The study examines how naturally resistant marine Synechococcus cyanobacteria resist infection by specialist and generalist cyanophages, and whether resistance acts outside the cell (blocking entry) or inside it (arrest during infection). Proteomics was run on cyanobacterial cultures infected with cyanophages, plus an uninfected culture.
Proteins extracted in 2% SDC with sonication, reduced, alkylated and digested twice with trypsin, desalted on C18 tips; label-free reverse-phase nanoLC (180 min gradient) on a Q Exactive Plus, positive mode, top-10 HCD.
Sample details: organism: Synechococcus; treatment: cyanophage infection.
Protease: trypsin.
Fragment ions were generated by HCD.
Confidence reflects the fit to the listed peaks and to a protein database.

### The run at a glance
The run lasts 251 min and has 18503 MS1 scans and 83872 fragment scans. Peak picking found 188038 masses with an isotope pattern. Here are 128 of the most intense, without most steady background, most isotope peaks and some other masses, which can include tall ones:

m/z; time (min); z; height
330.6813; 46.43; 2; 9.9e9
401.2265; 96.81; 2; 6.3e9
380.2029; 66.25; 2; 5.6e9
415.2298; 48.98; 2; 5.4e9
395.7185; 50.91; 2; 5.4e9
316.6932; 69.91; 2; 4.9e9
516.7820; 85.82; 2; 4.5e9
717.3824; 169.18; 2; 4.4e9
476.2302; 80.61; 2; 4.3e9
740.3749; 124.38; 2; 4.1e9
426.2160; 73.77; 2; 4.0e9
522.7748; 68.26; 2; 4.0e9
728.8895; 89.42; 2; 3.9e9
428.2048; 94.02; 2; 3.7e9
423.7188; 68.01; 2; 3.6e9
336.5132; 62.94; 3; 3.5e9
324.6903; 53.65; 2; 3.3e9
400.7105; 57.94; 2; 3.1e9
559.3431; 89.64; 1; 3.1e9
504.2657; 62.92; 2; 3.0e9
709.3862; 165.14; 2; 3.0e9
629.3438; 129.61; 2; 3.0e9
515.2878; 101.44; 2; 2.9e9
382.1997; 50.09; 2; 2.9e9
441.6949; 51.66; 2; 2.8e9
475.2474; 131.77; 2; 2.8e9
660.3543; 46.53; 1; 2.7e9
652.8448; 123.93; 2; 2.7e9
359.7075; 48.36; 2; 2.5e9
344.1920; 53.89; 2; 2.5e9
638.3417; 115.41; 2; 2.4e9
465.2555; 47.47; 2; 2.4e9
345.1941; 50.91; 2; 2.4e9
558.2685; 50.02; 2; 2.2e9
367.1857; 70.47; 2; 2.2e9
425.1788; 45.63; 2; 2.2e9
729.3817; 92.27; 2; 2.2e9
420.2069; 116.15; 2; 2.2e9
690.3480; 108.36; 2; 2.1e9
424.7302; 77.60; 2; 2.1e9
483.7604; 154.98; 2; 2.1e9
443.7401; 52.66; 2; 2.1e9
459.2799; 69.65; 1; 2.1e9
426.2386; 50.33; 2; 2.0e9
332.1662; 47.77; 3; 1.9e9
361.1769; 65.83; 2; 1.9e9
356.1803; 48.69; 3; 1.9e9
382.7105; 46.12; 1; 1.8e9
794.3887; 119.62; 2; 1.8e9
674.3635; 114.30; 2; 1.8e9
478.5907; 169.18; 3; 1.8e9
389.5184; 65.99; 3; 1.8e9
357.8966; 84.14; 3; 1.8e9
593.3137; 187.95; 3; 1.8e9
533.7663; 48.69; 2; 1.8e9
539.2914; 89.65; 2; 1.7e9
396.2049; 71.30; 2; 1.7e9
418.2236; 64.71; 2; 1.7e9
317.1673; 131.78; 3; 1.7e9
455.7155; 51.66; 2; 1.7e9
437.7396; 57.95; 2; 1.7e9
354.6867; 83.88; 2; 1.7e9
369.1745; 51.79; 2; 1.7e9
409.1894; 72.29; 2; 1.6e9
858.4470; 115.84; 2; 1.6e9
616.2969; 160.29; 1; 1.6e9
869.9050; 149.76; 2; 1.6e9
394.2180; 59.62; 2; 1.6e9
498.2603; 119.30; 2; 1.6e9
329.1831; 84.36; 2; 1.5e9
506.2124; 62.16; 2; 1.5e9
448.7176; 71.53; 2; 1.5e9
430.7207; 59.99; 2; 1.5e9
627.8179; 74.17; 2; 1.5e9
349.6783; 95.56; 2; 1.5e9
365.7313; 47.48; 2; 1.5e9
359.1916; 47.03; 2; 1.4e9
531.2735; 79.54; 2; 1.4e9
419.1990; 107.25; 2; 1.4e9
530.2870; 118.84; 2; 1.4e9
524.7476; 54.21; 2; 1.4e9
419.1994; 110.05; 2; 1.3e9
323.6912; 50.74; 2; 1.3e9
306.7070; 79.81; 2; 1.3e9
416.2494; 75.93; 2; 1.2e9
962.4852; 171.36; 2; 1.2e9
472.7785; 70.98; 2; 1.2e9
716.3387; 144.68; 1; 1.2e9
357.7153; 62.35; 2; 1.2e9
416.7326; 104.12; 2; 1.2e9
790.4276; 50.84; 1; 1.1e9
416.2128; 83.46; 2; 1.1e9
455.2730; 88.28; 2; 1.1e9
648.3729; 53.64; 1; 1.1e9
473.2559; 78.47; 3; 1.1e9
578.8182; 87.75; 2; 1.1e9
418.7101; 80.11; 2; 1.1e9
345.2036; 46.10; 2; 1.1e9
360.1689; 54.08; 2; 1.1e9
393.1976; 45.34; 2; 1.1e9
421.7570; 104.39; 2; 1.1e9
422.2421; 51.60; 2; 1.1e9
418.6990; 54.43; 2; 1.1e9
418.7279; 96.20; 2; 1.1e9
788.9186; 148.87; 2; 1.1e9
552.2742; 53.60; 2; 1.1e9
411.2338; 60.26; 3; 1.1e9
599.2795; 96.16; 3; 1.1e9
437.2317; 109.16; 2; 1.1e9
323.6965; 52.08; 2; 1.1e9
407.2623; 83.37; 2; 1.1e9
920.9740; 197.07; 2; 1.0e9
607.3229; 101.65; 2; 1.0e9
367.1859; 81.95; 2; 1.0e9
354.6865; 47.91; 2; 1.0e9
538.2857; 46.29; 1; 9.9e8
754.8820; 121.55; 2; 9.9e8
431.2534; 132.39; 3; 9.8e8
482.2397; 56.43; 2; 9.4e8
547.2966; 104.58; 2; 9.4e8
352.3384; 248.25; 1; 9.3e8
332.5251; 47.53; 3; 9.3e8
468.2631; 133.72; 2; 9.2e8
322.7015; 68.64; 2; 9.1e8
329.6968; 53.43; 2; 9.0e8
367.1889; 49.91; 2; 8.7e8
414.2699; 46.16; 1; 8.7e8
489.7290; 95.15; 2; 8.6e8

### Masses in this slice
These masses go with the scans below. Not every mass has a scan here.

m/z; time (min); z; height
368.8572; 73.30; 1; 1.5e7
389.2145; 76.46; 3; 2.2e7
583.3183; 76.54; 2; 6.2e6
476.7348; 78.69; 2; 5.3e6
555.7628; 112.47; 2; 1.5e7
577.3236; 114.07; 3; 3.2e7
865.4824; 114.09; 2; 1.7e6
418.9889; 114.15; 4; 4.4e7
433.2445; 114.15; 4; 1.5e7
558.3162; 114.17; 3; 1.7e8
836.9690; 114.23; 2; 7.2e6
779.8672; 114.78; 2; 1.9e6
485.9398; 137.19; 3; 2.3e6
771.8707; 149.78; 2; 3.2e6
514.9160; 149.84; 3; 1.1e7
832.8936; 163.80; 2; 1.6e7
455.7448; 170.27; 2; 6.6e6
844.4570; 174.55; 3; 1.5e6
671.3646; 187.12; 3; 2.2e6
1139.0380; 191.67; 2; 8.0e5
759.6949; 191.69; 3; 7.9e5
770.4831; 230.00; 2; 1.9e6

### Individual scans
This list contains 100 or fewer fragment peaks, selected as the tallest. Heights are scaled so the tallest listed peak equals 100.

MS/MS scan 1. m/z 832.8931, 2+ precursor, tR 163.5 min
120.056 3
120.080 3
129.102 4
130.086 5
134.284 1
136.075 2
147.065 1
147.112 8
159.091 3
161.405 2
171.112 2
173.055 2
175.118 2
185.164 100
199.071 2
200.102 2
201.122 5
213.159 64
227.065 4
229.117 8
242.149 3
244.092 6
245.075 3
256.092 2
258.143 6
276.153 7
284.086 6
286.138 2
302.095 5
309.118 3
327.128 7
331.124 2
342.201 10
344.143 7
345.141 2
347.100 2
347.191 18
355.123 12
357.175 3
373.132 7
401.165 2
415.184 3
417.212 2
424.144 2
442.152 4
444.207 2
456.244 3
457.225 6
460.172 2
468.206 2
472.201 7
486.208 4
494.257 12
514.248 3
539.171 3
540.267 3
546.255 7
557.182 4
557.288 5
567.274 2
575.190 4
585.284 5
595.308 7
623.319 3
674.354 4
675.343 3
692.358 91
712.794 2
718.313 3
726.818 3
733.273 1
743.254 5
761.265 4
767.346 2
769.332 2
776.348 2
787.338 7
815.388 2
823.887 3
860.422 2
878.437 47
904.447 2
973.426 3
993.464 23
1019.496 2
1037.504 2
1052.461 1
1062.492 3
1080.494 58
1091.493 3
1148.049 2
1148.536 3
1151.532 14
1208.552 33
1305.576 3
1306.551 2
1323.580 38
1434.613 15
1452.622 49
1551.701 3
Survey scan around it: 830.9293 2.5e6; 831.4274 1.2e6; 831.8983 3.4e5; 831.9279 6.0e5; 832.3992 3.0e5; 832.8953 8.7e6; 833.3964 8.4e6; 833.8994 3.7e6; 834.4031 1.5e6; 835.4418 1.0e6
First choice: IVEDGASDWPTFAEK - 0.99
Annotated peaks: {"147.112": "y1 +K", "276.153": "y2 +E", "347.191": "y3 +A", "494.257": "y4 +F", "595.308": "y5 +T", "692.358": "y6 +P", "878.437": "y7 +W", "993.464": "y8 +D", "1080.494": "y9 +S", "1151.532": "y10 +A", "1208.552": "y11 +G", "1323.580": "y12 +D", "1452.622": "y13 +E", "726.818": "y13^2+", "1551.701": "y14 +V", "776.348": "y14^2+", "213.159": "b2 +IV", "342.201": "b3 +E", "457.225": "b4 +D", "514.248": "b5 +G", "585.284": "b6 +A", "787.338": "b8 +SD", "973.426": "b9 +W", "129.102": "y1-18", "130.086": "y1-17", "258.143": "y2-18", "674.354": "y6-18", "860.422": "y7-18", "1062.492": "y9-18", "1305.576": "y12-18", "1306.551": "y12-17", "1434.613": "y13-18", "767.346": "y14-18^2+", "567.274": "b6-18", "769.332": "b8-18", "1052.461": "b10-18", "185.164": "a2", "557.288": "a6", "823.887": "prec-18^2+", "173.055": "int(DG)", "201.122": "int(VE-28)", "227.065": "int(ED-18)", "229.117": "int(VE)", "244.092": "int(DGA)", "245.075": "int(ED)", "284.086": "int(EDG-18)", "302.095": "int(EDG)", "331.124": "int(DGAS)", "344.143": "int(VED)", "373.132": "int(EDGA)", "401.165": "int(VEDG)", "417.212": "int(PTFA)", "546.255": "int(PTFAE)", "120.080": "imm(F)", "159.091": "imm(W)"}

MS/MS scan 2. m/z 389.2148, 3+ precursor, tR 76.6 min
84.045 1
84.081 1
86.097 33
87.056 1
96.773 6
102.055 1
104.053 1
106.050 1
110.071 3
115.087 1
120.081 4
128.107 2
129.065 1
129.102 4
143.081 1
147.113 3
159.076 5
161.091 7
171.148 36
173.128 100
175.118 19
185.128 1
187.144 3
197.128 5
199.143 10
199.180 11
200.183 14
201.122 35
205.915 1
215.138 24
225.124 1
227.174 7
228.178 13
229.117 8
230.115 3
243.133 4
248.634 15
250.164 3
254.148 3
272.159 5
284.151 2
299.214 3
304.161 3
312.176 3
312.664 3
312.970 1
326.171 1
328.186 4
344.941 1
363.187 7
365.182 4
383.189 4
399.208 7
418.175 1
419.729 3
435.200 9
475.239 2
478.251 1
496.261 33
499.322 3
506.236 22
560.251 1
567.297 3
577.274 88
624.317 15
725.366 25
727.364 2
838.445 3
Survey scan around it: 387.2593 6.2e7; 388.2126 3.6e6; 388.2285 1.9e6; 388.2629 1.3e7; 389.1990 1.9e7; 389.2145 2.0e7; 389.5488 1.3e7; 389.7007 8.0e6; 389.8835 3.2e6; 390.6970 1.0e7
First choice: VVEITGAPSHR - 0.99
Annotated peaks: {"175.118": "y1 +R", "312.176": "y2 +H", "399.208": "y3 +S", "496.261": "y4 +P", "248.634": "y4^2+", "567.297": "y5 +A", "284.151": "y5^2+", "624.317": "y6 +G", "312.664": "y6^2+", "725.366": "y7 +T", "363.187": "y7^2+", "838.445": "y8 +I", "419.729": "y8^2+", "199.143": "b2 +VV", "328.186": "b3 +E", "478.251": "y4-18", "475.239": "y9-18^2+", "171.148": "a2", "230.115": "int(TGA)", "254.148": "int(ITG-18)", "272.159": "int(ITG)", "84.045": "imm(E-18)", "86.097": "imm(L/I)", "102.055": "imm(E)", "110.071": "imm(H)"}

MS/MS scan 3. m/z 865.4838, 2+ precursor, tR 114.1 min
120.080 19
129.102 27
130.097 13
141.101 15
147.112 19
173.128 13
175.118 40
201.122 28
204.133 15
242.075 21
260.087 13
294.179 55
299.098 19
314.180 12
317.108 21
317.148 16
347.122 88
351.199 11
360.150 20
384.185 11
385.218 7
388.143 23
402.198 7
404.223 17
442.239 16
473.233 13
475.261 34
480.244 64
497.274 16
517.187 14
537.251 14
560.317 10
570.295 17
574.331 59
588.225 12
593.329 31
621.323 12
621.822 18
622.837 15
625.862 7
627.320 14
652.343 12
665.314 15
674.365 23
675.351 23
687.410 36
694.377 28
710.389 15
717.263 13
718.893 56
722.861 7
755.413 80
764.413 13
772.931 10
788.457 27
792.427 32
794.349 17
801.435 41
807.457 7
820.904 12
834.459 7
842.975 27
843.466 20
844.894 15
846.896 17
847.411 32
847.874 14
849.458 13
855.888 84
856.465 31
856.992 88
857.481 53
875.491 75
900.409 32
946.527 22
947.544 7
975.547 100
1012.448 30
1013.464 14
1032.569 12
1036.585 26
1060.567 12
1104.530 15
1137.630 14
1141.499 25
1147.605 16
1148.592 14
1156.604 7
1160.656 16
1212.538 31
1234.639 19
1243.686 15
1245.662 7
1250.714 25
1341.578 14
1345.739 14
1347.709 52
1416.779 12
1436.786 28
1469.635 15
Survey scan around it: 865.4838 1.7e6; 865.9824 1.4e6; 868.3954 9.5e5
First choice: KGQAGQK(cam)PALTIGEFK - 0.90
Annotated peaks: {"147.112": "y1 +K", "294.179": "y2 +F", "480.244": "y4 +GE", "593.329": "y5 +I", "694.377": "y6 +T", "807.457": "y7 +L", "975.547": "y9 +PA", "1160.656": "y10 +K(cam)", "1345.739": "y12 +GQ", "1416.779": "y13 +A", "801.435": "y15^2+ +GQ", "314.180": "b3 +KGQ", "385.218": "b4 +A", "442.239": "b5 +G", "570.295": "b6 +Q", "755.413": "b7 +K(cam)", "1036.585": "b10 +PAL", "1137.630": "b11 +T", "1250.714": "b12 +I", "625.862": "b12^2+", "1436.786": "b14 +GE", "718.893": "b14^2+", "792.427": "b15^2+ +F", "129.102": "y1-18", "764.413": "y14-17^2+", "834.459": "b8-18", "560.317": "b11-18^2+", "120.080": "imm(F)"}

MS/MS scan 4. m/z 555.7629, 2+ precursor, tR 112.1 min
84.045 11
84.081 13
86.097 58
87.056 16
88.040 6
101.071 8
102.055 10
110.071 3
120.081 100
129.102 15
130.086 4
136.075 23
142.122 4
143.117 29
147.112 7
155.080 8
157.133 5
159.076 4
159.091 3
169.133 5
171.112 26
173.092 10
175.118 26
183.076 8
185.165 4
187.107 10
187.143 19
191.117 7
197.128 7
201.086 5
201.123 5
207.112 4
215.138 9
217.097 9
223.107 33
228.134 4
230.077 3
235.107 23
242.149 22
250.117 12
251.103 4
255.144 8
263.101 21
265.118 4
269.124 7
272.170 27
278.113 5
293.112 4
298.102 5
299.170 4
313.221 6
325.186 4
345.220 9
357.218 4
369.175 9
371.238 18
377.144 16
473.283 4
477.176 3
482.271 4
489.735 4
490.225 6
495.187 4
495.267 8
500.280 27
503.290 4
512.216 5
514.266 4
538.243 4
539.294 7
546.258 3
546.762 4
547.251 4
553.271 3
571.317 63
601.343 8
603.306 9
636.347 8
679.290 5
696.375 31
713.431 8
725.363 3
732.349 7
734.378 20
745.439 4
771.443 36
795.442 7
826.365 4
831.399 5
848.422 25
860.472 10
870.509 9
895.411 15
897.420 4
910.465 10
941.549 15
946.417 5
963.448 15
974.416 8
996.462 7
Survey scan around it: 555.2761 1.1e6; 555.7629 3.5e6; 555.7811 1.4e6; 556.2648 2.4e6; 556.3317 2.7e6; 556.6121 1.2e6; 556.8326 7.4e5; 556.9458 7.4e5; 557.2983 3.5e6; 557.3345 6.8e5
First choice: FDNYAEVPR - 0.99
Annotated peaks: {"175.118": "y1 +R", "272.170": "y2 +P", "371.238": "y3 +V", "500.280": "y4 +E", "571.317": "y5 +A", "734.378": "y6 +Y", "848.422": "y7 +N", "963.448": "y8 +D", "263.101": "b2 +FD", "377.144": "b3 +N", "255.144": "y2-17", "482.271": "y4-18", "831.399": "y7-17", "946.417": "y8-17", "235.107": "a2", "546.762": "prec-18^2+", "547.251": "prec-17^2+", "84.045": "imm(E-18)", "87.056": "imm(N)", "88.040": "imm(D)", "102.055": "imm(E)", "120.081": "imm(F)", "136.075": "imm(Y)"}

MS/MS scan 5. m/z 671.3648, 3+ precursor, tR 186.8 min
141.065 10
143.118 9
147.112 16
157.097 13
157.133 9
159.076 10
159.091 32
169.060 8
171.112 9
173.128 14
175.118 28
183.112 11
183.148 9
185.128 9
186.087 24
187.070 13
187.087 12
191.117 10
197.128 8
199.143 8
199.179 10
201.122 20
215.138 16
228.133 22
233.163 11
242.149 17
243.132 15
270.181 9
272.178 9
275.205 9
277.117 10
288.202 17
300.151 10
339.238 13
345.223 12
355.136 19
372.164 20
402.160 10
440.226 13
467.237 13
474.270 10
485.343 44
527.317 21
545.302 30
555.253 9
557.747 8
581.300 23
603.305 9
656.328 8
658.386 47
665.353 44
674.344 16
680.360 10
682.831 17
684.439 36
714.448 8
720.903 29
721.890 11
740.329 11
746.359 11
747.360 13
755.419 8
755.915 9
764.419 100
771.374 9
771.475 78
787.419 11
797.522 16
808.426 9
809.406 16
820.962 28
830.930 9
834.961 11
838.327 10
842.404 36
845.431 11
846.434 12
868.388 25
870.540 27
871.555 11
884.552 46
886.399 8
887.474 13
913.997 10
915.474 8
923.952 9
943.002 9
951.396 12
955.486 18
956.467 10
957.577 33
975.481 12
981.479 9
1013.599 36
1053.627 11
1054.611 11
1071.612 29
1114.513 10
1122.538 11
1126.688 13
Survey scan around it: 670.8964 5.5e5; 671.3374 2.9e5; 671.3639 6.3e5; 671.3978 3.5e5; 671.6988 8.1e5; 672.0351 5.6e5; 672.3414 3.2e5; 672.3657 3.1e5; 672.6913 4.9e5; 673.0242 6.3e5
First choice: QGWISGEQLESLAQPLKK - 0.99
Annotated peaks: {"147.112": "y1 +K", "275.205": "y2 +K", "485.343": "y4 +PL", "684.439": "y6 +AQ", "797.522": "y7 +L", "884.552": "y8 +S", "1013.599": "y9 +E", "1126.688": "y10 +L", "720.903": "y13^2+ +GEQ", "764.419": "y14^2+ +S", "820.962": "y15^2+ +I", "913.997": "y16^2+ +W", "186.087": "b2 +QG", "372.164": "b3 +W", "886.399": "b8", "755.419": "y14-18^2+", "169.060": "b2-17", "355.136": "b3-17", "467.237": "b4-18", "555.253": "b5-17", "740.329": "b7-18", "868.388": "b8-18", "981.479": "b9-18", "665.353": "prec-18^3+", "339.238": "int(PLK)", "402.160": "int(SGEQ)", "159.091": "imm(W)", "755.915": "y14-18^2+ 13C"}

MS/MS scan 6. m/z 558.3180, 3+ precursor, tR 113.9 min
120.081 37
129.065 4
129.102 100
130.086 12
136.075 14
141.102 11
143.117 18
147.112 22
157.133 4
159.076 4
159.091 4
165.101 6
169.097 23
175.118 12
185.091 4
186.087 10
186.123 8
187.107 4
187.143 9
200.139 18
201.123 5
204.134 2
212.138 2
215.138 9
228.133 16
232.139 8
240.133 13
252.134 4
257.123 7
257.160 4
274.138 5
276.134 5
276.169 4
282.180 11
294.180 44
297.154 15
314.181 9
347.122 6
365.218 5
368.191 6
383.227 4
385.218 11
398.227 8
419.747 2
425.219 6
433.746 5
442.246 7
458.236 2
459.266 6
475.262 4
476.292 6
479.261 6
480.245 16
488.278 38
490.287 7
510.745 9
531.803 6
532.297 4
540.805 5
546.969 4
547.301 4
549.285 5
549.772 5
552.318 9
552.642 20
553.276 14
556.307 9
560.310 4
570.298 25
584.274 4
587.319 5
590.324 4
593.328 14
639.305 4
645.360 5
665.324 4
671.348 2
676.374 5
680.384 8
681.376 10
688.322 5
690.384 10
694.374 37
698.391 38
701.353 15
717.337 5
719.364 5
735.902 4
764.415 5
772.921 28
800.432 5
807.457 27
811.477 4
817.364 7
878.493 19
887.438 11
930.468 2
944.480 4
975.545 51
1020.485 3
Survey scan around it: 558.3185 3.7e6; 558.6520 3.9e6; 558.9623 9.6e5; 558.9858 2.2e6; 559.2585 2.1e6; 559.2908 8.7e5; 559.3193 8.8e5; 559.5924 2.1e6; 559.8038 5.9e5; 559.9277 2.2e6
Against scan 3, this peptide measures about 57.02 Da lighter. The peaks in common include scan 3's b6, y1, y2, y4, y5, y6, y7 and y9. Shifted by that mass, divided by the ion's charge: scan 3's b7 to 698.391, b14^2+ to 690.384, y15^2+ to 772.921.
First choice: KGQAGQKPALTIGEFK - 0.99
Annotated peaks: {"147.112": "y1 +K", "294.180": "y2 +F", "480.245": "y4 +GE", "593.328": "y5 +I", "694.374": "y6 +T", "807.457": "y7 +L", "878.493": "y8 +A", "975.545": "y9 +P", "488.278": "y9^2+", "552.318": "y10^2+ +K", "680.384": "y13^2+ +AGQ", "772.921": "y15^2+ +GQ", "186.123": "b2 +KG", "314.181": "b3 +Q", "385.218": "b4 +A", "570.298": "b6 +GQ", "698.391": "b7 +K", "398.227": "b8^2+ +P", "433.746": "b9^2+ +A", "490.287": "b10^2+ +L", "540.805": "b11^2+ +T", "690.384": "b14^2+ +IGE", "129.102": "y1-18", "130.086": "y1-17", "276.169": "y2-18", "735.902": "y14-17^2+", "764.415": "y15-17^2+", "169.097": "b2-17", "297.154": "b3-17", "368.191": "b4-17", "553.276": "b6-17", "531.803": "b11-18^2+", "532.297": "b11-17^2+", "552.642": "prec-17^3+", "129.065": "int(AG)", "186.087": "int(GQ)", "187.143": "int(LT-28)", "215.138": "int(LT)", "257.123": "int(GQA)", "257.160": "int(QK)", "282.180": "int(PAL)", "383.227": "int(PALT)", "120.081": "imm(F)"}

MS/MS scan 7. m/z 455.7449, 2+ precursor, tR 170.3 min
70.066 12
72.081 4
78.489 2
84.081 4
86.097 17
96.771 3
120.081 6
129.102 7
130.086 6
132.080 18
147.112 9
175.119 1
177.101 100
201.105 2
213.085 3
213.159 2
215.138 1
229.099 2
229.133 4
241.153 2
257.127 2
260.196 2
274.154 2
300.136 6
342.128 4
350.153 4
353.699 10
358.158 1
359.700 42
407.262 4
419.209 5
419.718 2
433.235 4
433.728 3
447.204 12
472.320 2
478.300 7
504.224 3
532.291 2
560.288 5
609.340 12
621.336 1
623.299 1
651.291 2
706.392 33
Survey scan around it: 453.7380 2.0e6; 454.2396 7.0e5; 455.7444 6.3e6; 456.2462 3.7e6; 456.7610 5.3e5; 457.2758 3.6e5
First choice: (cam)-FPMAFIK - 0.85
Annotated peaks: {"147.112": "y1 +K", "260.196": "y2 +I", "407.262": "y3 +F", "478.300": "y4 +A", "609.340": "y5 +M", "706.392": "y6 +P", "353.699": "y6^2+", "504.224": "b4", "651.291": "b5 +F", "129.102": "y1-18", "130.086": "y1-17", "177.101": "a1", "274.154": "a2", "623.299": "a5", "201.105": "int(PM-28)", "229.099": "int(PM)", "300.136": "int(PMA)", "350.153": "int(MAF)", "447.204": "int(PMAF)", "560.288": "int(PMAFI)", "70.066": "imm(P)", "84.081": "imm(K-17)", "86.097": "imm(L/I)", "120.081": "imm(F)"}

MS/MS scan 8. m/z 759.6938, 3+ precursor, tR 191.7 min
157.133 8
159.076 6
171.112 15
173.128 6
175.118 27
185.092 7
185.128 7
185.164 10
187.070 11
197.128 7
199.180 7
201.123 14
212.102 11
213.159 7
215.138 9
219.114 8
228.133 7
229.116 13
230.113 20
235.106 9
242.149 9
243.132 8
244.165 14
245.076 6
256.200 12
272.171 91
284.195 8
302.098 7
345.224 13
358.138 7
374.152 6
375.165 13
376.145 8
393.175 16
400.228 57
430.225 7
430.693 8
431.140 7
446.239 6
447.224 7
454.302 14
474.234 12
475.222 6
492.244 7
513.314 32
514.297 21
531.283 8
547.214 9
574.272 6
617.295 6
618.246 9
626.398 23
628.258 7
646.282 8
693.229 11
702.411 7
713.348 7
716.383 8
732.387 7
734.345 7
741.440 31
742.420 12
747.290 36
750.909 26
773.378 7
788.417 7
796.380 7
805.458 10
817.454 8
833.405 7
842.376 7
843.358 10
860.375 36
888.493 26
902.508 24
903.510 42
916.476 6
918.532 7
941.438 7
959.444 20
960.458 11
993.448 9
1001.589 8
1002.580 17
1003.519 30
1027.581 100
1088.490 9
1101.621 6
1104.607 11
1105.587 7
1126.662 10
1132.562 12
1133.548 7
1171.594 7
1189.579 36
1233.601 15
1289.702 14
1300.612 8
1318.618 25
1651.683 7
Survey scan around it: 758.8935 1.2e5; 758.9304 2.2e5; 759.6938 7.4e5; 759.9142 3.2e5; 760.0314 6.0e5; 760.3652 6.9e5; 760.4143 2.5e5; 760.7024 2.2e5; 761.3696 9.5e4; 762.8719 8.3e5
First choice: M(ox)VDGQAELVEGEDFDLIQPR - 0.99
Annotated peaks: {"175.118": "y1 +R", "272.171": "y2 +P", "400.228": "y3 +Q", "513.314": "y4 +I", "626.398": "y5 +L", "888.493": "y7 +FD", "1003.519": "y8 +D", "1132.562": "y9 +E", "1189.579": "y10 +G", "1318.618": "y11 +E", "547.214": "b5", "618.246": "b6 +A", "747.290": "b7 +E", "860.375": "b8 +L", "959.444": "b9 +V", "1088.490": "b10 +E", "1651.683": "b15", "1300.612": "y11-18", "796.380": "b8-64", "842.376": "b8-18", "843.358": "b8-17", "941.438": "b9-18", "219.114": "a2", "302.098": "int(GED)", "431.140": "int(EGED)"}

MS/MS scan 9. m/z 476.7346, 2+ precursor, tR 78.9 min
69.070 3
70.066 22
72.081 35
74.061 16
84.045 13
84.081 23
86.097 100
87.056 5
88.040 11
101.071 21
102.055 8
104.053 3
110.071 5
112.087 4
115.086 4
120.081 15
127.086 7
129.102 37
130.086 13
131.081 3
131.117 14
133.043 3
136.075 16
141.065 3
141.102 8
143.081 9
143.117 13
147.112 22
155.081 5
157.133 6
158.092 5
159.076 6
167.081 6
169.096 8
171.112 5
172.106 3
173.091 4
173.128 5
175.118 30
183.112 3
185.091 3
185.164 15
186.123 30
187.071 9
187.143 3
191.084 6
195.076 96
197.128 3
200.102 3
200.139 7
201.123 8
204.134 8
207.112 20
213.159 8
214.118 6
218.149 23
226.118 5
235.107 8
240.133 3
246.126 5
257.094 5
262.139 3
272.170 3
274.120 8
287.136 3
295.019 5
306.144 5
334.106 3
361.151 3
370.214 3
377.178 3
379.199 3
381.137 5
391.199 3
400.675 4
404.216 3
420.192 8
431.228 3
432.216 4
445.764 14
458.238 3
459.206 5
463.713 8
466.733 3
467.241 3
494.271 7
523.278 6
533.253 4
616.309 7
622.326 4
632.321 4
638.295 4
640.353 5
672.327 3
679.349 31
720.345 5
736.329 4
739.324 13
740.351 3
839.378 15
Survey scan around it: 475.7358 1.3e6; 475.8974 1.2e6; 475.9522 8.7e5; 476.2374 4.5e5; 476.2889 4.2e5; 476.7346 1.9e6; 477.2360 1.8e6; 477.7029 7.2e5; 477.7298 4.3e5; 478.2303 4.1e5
First choice: IC(cam)GQFATR - 0.70
Annotated peaks: {"175.118": "y1 +R", "494.271": "y4 +FAT", "622.326": "y5 +Q", "679.349": "y6 +G", "839.378": "y7 +C(cam)", "420.192": "y7^2+", "274.120": "b2 +IC(cam)", "459.206": "b4 +GQ", "158.092": "y1-17", "246.126": "a2", "74.061": "imm(T)", "84.045": "imm(Q-17)", "86.097": "imm(L/I)", "101.071": "imm(Q)", "112.087": "imm(R-17)", "120.081": "imm(F)", "133.043": "imm(C(cam))"}

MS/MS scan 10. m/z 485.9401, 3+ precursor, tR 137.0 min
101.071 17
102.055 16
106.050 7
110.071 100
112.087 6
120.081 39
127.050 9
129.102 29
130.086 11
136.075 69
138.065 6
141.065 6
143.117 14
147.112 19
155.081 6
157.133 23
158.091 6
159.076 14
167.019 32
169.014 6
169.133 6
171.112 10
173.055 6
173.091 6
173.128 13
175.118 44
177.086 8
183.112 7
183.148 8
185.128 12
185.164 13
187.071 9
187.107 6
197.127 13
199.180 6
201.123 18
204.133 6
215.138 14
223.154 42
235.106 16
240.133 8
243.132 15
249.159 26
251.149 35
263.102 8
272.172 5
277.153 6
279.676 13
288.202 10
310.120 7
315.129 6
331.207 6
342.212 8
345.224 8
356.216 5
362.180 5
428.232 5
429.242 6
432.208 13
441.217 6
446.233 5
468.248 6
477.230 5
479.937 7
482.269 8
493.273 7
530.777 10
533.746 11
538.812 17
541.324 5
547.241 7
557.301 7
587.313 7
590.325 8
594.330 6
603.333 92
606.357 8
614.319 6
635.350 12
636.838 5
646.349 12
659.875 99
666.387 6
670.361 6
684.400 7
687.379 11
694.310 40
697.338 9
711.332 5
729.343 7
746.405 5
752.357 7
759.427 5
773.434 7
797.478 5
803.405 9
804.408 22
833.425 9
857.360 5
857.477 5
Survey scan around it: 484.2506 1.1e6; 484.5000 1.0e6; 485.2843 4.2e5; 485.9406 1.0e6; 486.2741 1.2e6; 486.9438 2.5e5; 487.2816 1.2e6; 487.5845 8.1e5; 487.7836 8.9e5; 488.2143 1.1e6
First choice: HLELIYEINRR - 0.99
Annotated peaks: {"175.118": "y1 +R", "279.676": "y4^2+ +INR", "687.379": "y5 +E", "482.269": "y7^2+ +IY", "538.812": "y8^2+ +L", "603.333": "y9^2+ +E", "659.875": "y10^2+ +L", "251.149": "b2 +HL", "493.273": "b4 +EL", "606.357": "b5 +I", "158.091": "y1-17", "428.232": "y3-17", "670.361": "y5-17", "833.425": "y6-17", "594.330": "y9-18^2+", "362.180": "b3-18", "223.154": "a2", "479.937": "prec-18^3+", "215.138": "int(LE-28)", "243.132": "int(LE)", "249.159": "int(IY-28)", "277.153": "int(IY)", "356.216": "int(LEL)", "102.055": "imm(E)", "110.071": "imm(H)", "112.087": "imm(R-17)", "136.075": "imm(Y)"}

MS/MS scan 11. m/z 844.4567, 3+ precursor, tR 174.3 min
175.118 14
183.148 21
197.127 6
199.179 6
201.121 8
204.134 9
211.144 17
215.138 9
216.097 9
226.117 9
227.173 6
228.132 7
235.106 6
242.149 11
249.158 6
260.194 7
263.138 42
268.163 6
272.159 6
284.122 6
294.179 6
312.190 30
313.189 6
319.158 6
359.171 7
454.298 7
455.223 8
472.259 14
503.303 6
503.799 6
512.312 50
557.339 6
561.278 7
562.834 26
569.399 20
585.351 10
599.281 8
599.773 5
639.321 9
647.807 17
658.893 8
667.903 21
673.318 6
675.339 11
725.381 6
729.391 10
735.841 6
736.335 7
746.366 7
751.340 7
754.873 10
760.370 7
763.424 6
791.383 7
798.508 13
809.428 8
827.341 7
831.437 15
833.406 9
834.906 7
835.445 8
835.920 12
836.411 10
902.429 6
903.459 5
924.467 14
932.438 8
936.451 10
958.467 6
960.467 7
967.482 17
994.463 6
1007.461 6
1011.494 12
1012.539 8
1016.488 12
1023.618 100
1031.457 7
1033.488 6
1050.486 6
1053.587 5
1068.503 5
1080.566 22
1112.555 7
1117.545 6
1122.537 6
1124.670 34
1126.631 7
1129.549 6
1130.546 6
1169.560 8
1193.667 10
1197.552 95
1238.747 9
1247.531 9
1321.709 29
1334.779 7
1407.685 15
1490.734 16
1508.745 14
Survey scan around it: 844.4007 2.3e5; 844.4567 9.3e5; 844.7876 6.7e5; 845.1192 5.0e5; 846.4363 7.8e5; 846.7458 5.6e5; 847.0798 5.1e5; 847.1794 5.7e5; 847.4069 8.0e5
First choice: TGLVMHGLDSGEPITPQTQPVLLK - 0.98
Annotated peaks: {"260.194": "y2 +LK", "569.399": "y5 +PVL", "798.508": "y7 +TQ", "1023.618": "y9 +PQ", "512.312": "y9^2+", "1124.670": "y10 +T", "562.834": "y10^2+", "1334.779": "y12 +PI", "667.903": "y12^2+", "272.159": "b3 +TGL", "639.321": "b6 +VMH", "809.428": "b8 +GL", "924.467": "b9 +D", "1011.494": "b10 +S", "1068.503": "b11 +G", "1197.552": "b12 +E", "599.281": "b12^2+", "647.807": "b13^2+ +P", "1407.685": "b14 +I", "1508.745": "b15 +T", "754.873": "b15^2+", "503.303": "y9-18^2+", "503.799": "y9-17^2+", "658.893": "y12-18^2+", "1050.486": "b11-18", "1490.734": "b15-18", "1169.560": "a12", "183.148": "int(PI-28)", "197.127": "int(PV)", "199.179": "int(LL-28)", "211.144": "int(PI)", "215.138": "int(IT)", "226.117": "int(PQ)", "227.173": "int(LL)", "284.122": "int(GEP)", "294.179": "int(PIT-18)", "312.190": "int(PIT)", "455.223": "int(PQTQ)"}

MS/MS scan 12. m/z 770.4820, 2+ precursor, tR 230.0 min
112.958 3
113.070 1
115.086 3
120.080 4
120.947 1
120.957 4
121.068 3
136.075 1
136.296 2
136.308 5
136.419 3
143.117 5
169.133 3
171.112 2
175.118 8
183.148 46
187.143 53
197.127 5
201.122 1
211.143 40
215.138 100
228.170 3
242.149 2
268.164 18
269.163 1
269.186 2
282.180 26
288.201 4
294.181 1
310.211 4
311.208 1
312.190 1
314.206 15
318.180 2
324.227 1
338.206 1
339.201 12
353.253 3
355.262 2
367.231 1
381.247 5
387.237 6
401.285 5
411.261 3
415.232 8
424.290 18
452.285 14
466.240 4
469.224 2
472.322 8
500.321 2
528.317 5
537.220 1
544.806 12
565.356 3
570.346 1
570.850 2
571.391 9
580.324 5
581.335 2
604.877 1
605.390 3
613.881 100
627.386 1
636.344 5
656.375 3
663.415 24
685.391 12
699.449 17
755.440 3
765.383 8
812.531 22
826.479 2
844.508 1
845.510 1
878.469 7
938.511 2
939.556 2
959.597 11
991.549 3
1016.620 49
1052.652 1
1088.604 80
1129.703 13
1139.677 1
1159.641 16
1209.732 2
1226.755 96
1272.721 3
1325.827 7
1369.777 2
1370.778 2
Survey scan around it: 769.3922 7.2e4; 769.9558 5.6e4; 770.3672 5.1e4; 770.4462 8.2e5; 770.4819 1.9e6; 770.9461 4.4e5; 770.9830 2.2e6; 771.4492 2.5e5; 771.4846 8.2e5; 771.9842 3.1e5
First choice: TIVPLGFLQVALLR - 0.99
Annotated peaks: {"175.118": "y1 +R", "288.201": "y2 +L", "401.285": "y3 +L", "472.322": "y4 +A", "571.391": "y5 +V", "699.449": "y6 +Q", "812.531": "y7 +L", "959.597": "y8 +F", "1016.620": "y9 +G", "1129.703": "y10 +L", "565.356": "y10^2+", "1226.755": "y11 +P", "613.881": "y11^2+", "1325.827": "y12 +V", "663.415": "y12^2+", "215.138": "b2 +TI", "314.206": "b3 +V", "411.261": "b4 +P", "1139.677": "b11", "1209.732": "y11-17", "197.127": "b2-18", "187.143": "a2", "183.148": "int(PL-28)", "211.143": "int(PL)", "242.149": "int(LQ)", "310.211": "int(IVP)", "318.180": "int(LGF)", "367.231": "int(VPLG)", "415.232": "int(PLGF)", "528.317": "int(PLGFL)", "656.375": "int(PLGFLQ)", "120.080": "imm(F)"}
Likely co-fragmented peptide: GLPLAPLLEAVGSFR (2+), giving b2 171.112, b3 268.164, b4 381.247, b5 452.285, y4 466.240, y6 636.344, y7 765.383, y8 878.469, y9 991.549, y10 1088.604, y11 1159.641, y12 1272.721, y13 1369.777

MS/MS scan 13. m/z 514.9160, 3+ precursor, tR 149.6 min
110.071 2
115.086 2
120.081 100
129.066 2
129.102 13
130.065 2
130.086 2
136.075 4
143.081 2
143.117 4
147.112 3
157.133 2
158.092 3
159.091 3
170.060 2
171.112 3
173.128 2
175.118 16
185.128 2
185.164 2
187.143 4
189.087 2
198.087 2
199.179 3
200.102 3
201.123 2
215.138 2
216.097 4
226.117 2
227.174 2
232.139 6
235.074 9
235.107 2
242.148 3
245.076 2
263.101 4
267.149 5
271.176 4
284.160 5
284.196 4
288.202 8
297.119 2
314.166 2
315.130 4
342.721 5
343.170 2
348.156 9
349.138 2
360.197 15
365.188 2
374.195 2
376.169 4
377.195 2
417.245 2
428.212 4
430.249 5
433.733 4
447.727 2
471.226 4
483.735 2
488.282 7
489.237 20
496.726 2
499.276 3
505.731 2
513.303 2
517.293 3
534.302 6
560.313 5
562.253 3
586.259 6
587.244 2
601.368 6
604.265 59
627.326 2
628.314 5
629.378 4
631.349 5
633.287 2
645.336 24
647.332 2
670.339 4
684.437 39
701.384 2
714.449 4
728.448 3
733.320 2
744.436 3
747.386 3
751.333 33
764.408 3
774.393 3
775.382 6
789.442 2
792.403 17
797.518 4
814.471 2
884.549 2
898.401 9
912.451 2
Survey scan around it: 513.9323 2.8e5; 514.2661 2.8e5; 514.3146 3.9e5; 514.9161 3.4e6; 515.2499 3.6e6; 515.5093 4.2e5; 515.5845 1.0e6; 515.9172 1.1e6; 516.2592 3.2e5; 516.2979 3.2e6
First choice: KLGMSQFFDEQGR - 0.99
Annotated peaks: {"175.118": "y1 +R", "232.139": "y2 +G", "360.197": "y3 +Q", "489.237": "y4 +E", "604.265": "y5 +D", "751.333": "y6 +F", "376.169": "y6^2+", "898.401": "y7 +F", "430.249": "b4", "645.336": "b6 +SQ", "792.403": "b7 +F", "158.092": "y1-17", "343.170": "y3-17", "471.226": "y4-18", "586.259": "y5-18", "587.244": "y5-17", "733.320": "y6-18", "627.326": "b6-18", "628.314": "b6-17", "314.166": "b6-18^2+", "774.393": "b7-18", "775.382": "b7-17", "764.408": "a7", "143.117": "int(LG-28)", "171.112": "int(LG)", "198.087": "int(SQ-18)", "216.097": "int(SQ)", "235.107": "int(FD-28)", "245.076": "int(DE)", "263.101": "int(FD)", "297.119": "int(EQG-18)", "315.130": "int(EQG)", "120.081": "imm(F)"}

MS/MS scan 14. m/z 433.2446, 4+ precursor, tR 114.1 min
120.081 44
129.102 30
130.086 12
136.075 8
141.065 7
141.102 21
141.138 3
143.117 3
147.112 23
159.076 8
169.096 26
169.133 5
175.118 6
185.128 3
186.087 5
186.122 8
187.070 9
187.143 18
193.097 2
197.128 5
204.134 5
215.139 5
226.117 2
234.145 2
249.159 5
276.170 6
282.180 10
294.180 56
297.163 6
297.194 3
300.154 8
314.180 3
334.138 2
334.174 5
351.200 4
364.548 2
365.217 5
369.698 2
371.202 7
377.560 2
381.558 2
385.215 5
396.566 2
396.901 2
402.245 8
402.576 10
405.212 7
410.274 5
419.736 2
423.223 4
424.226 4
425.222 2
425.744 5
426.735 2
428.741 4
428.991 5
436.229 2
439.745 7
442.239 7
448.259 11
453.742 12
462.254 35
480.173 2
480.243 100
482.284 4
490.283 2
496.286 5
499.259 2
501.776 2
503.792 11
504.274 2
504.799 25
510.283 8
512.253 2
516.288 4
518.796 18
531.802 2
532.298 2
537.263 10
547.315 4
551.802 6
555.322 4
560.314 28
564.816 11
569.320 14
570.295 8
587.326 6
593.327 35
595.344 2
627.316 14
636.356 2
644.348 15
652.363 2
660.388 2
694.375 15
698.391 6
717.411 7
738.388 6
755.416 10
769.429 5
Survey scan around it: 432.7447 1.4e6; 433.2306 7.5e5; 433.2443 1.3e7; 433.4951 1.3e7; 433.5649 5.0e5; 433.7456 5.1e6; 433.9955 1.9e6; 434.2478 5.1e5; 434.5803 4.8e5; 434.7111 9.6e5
Same neutral mass as scan 3, at another charge and at about the same time. A modification may sit on another residue here, which would move the fragments between the two sites. Shared peaks include scan 3's b7, y1, y2, y4, y5 and y6.
First choice: (cam)-KGQAGQKPALTIGEFK - 0.60; alternatively K(cam)GQAGQKPALTIGEFK - 0.15
Annotated peaks (best match): {"147.112": "y1 +K", "294.180": "y2 +F", "423.223": "y3 +E", "480.243": "y4 +G", "593.327": "y5 +I", "694.375": "y6 +T", "186.122": "b1 +(cam)-K", "371.202": "b3 +GQ", "442.239": "b4 +A", "499.259": "b5 +G", "627.316": "b6 +Q", "755.416": "b7 +K", "426.735": "b8^2+ +P", "462.254": "b9^2+ +A", "518.796": "b10^2+ +L", "569.320": "b11^2+ +T", "129.102": "y1-18", "130.086": "y1-17", "276.170": "y2-18", "405.212": "y3-18", "636.356": "y12-17^2+", "226.117": "b2-17", "424.226": "b4-18", "738.388": "b7-17", "369.698": "b7-17^2+", "453.742": "b9-17^2+", "510.283": "b10-17^2+", "560.314": "b11-18^2+", "428.741": "prec-18^4+", "428.991": "prec-17^4+", "141.102": "int(PA-28)", "159.076": "int(GE-28)", "169.096": "int(PA)", "185.128": "int(AL)", "186.087": "int(GQ)", "187.070": "int(GE)", "187.143": "int(LT-28)", "197.128": "int(LT-18)", "215.139": "int(LT)", "282.180": "int(PAL)", "300.154": "int(IGE)", "314.180": "int(GQK)", "334.138": "int(GEF)", "385.215": "int(AGQK)", "410.274": "int(KPAL)", "120.081": "imm(F)"}

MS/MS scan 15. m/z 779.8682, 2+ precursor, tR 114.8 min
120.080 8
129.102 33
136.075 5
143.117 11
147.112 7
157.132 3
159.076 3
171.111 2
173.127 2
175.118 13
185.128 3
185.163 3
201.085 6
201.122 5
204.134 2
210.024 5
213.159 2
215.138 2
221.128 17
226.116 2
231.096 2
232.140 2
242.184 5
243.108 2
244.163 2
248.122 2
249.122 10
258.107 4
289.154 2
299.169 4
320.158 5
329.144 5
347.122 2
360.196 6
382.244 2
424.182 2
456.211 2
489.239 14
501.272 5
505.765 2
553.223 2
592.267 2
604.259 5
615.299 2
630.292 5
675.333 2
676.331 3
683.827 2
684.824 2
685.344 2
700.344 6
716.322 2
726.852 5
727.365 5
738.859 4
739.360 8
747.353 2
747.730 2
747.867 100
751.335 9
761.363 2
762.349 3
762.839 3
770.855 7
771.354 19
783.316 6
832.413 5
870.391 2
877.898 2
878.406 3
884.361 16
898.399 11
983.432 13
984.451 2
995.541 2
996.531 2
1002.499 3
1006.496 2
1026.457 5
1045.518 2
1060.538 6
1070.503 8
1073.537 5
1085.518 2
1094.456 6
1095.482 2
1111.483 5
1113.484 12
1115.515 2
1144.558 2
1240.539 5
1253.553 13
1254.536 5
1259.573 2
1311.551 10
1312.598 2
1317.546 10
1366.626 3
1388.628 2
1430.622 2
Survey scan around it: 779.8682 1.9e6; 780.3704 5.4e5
Relative to scan 13, this peptide measures about 16.00 Da heavier. Recurring here: scan 13's y1, y2, y3, y4, y5, y6 and y7.
First choice: KLGM(ox)SQFFDEQGR - 0.99
Annotated peaks: {"175.118": "y1 +R", "232.140": "y2 +G", "360.196": "y3 +Q", "489.239": "y4 +E", "604.259": "y5 +D", "751.335": "y6 +F", "898.399": "y7 +F", "1026.457": "y8 +Q", "1113.484": "y9 +S", "1317.546": "y11 +GM(ox)", "1430.622": "y12 +L", "242.184": "b2 +KL", "1070.503": "b9", "1095.482": "y9-18", "1253.553": "y11-64", "1366.626": "y12-64", "382.244": "b4-64", "1006.496": "b9-64", "747.867": "prec-64^2+", "770.855": "prec-18^2+", "771.354": "prec-17^2+", "120.080": "imm(F)"}

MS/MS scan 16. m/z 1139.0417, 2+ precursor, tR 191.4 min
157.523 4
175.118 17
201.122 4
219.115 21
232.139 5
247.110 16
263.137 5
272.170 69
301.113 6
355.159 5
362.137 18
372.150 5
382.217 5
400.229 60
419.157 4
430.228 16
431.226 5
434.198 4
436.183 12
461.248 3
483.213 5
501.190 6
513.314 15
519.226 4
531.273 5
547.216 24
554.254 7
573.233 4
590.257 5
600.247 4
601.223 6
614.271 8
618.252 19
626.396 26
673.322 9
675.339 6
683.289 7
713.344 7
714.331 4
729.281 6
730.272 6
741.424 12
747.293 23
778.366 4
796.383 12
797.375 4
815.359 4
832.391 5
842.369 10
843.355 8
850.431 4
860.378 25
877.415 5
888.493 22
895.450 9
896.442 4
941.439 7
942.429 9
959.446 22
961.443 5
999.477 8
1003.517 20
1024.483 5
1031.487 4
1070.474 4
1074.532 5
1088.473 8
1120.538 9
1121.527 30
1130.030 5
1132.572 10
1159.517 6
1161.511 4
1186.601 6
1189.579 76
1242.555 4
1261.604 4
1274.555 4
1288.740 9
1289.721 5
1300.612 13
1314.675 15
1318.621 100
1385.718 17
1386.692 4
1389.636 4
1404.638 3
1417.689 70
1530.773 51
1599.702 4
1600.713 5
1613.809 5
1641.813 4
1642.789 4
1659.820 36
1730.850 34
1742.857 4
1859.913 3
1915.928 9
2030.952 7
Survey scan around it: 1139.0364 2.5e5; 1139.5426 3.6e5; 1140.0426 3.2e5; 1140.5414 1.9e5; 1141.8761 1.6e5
Same neutral mass as scan 8, in a different charge state and at about the same time. The peaks in common include scan 8's y2, y3, y4, y5, y7, y8, y10 and y11.
First choice: M(ox)VDGQAELVEGEDFDLIQPR - 0.99
Annotated peaks: {"175.118": "y1 +R", "272.170": "y2 +P", "400.229": "y3 +Q", "513.314": "y4 +I", "626.396": "y5 +L", "741.424": "y6 +D", "888.493": "y7 +F", "1003.517": "y8 +D", "1189.579": "y10 +GE", "1318.621": "y11 +E", "1417.689": "y12 +V", "1530.773": "y13 +L", "1659.820": "y14 +E", "1730.850": "y15 +A", "1915.928": "y17 +GQ", "2030.952": "y18 +D", "247.110": "b2 +M(ox)V", "362.137": "b3 +D", "419.157": "b4 +G", "547.216": "b5 +Q", "618.252": "b6 +A", "747.293": "b7 +E", "860.378": "b8 +L", "959.446": "b9 +V", "1274.555": "b12 +EGE", "382.217": "y3-18", "1300.612": "y11-18", "1641.813": "y14-18", "1642.789": "y14-17", "355.159": "b4-64", "554.254": "b6-64", "600.247": "b6-18", "601.223": "b6-17", "729.281": "b7-18", "730.272": "b7-17", "796.383": "b8-64", "842.369": "b8-18", "843.355": "b8-17", "895.450": "b9-64", "941.439": "b9-18", "1024.483": "b10-64", "1070.474": "b10-18", "219.115": "a2", "590.257": "a6", "1130.030": "prec-18^2+", "301.113": "int(DGQ)", "372.150": "int(DGQA)"}

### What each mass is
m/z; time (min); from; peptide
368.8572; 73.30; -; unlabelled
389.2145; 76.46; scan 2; VVEITGAPSHR
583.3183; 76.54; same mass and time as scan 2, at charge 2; VVEITGAPSHR
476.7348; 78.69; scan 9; IC(cam)GQFATR (uncertain)
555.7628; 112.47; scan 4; FDNYAEVPR
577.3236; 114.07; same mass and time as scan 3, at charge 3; KGQAGQK(cam)PALTIGEFK
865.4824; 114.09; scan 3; KGQAGQK(cam)PALTIGEFK
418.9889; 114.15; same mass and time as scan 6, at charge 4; KGQAGQKPALTIGEFK
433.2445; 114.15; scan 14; (cam)-KGQAGQKPALTIGEFK (uncertain)
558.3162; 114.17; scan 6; KGQAGQKPALTIGEFK
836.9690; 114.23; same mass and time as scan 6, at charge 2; KGQAGQKPALTIGEFK
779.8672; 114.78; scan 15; KLGM(ox)SQFFDEQGR
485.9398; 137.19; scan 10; HLELIYEINRR
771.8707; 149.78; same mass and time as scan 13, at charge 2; KLGMSQFFDEQGR
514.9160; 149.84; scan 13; KLGMSQFFDEQGR
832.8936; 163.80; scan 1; IVEDGASDWPTFAEK
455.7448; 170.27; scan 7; (cam)-FPMAFIK
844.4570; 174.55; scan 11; TGLVMHGLDSGEPITPQTQPVLLK
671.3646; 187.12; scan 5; QGWISGEQLESLAQPLKK
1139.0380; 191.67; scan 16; M(ox)VDGQAELVEGEDFDLIQPR
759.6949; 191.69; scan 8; M(ox)VDGQAELVEGEDFDLIQPR
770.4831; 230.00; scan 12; TIVPLGFLQVALLR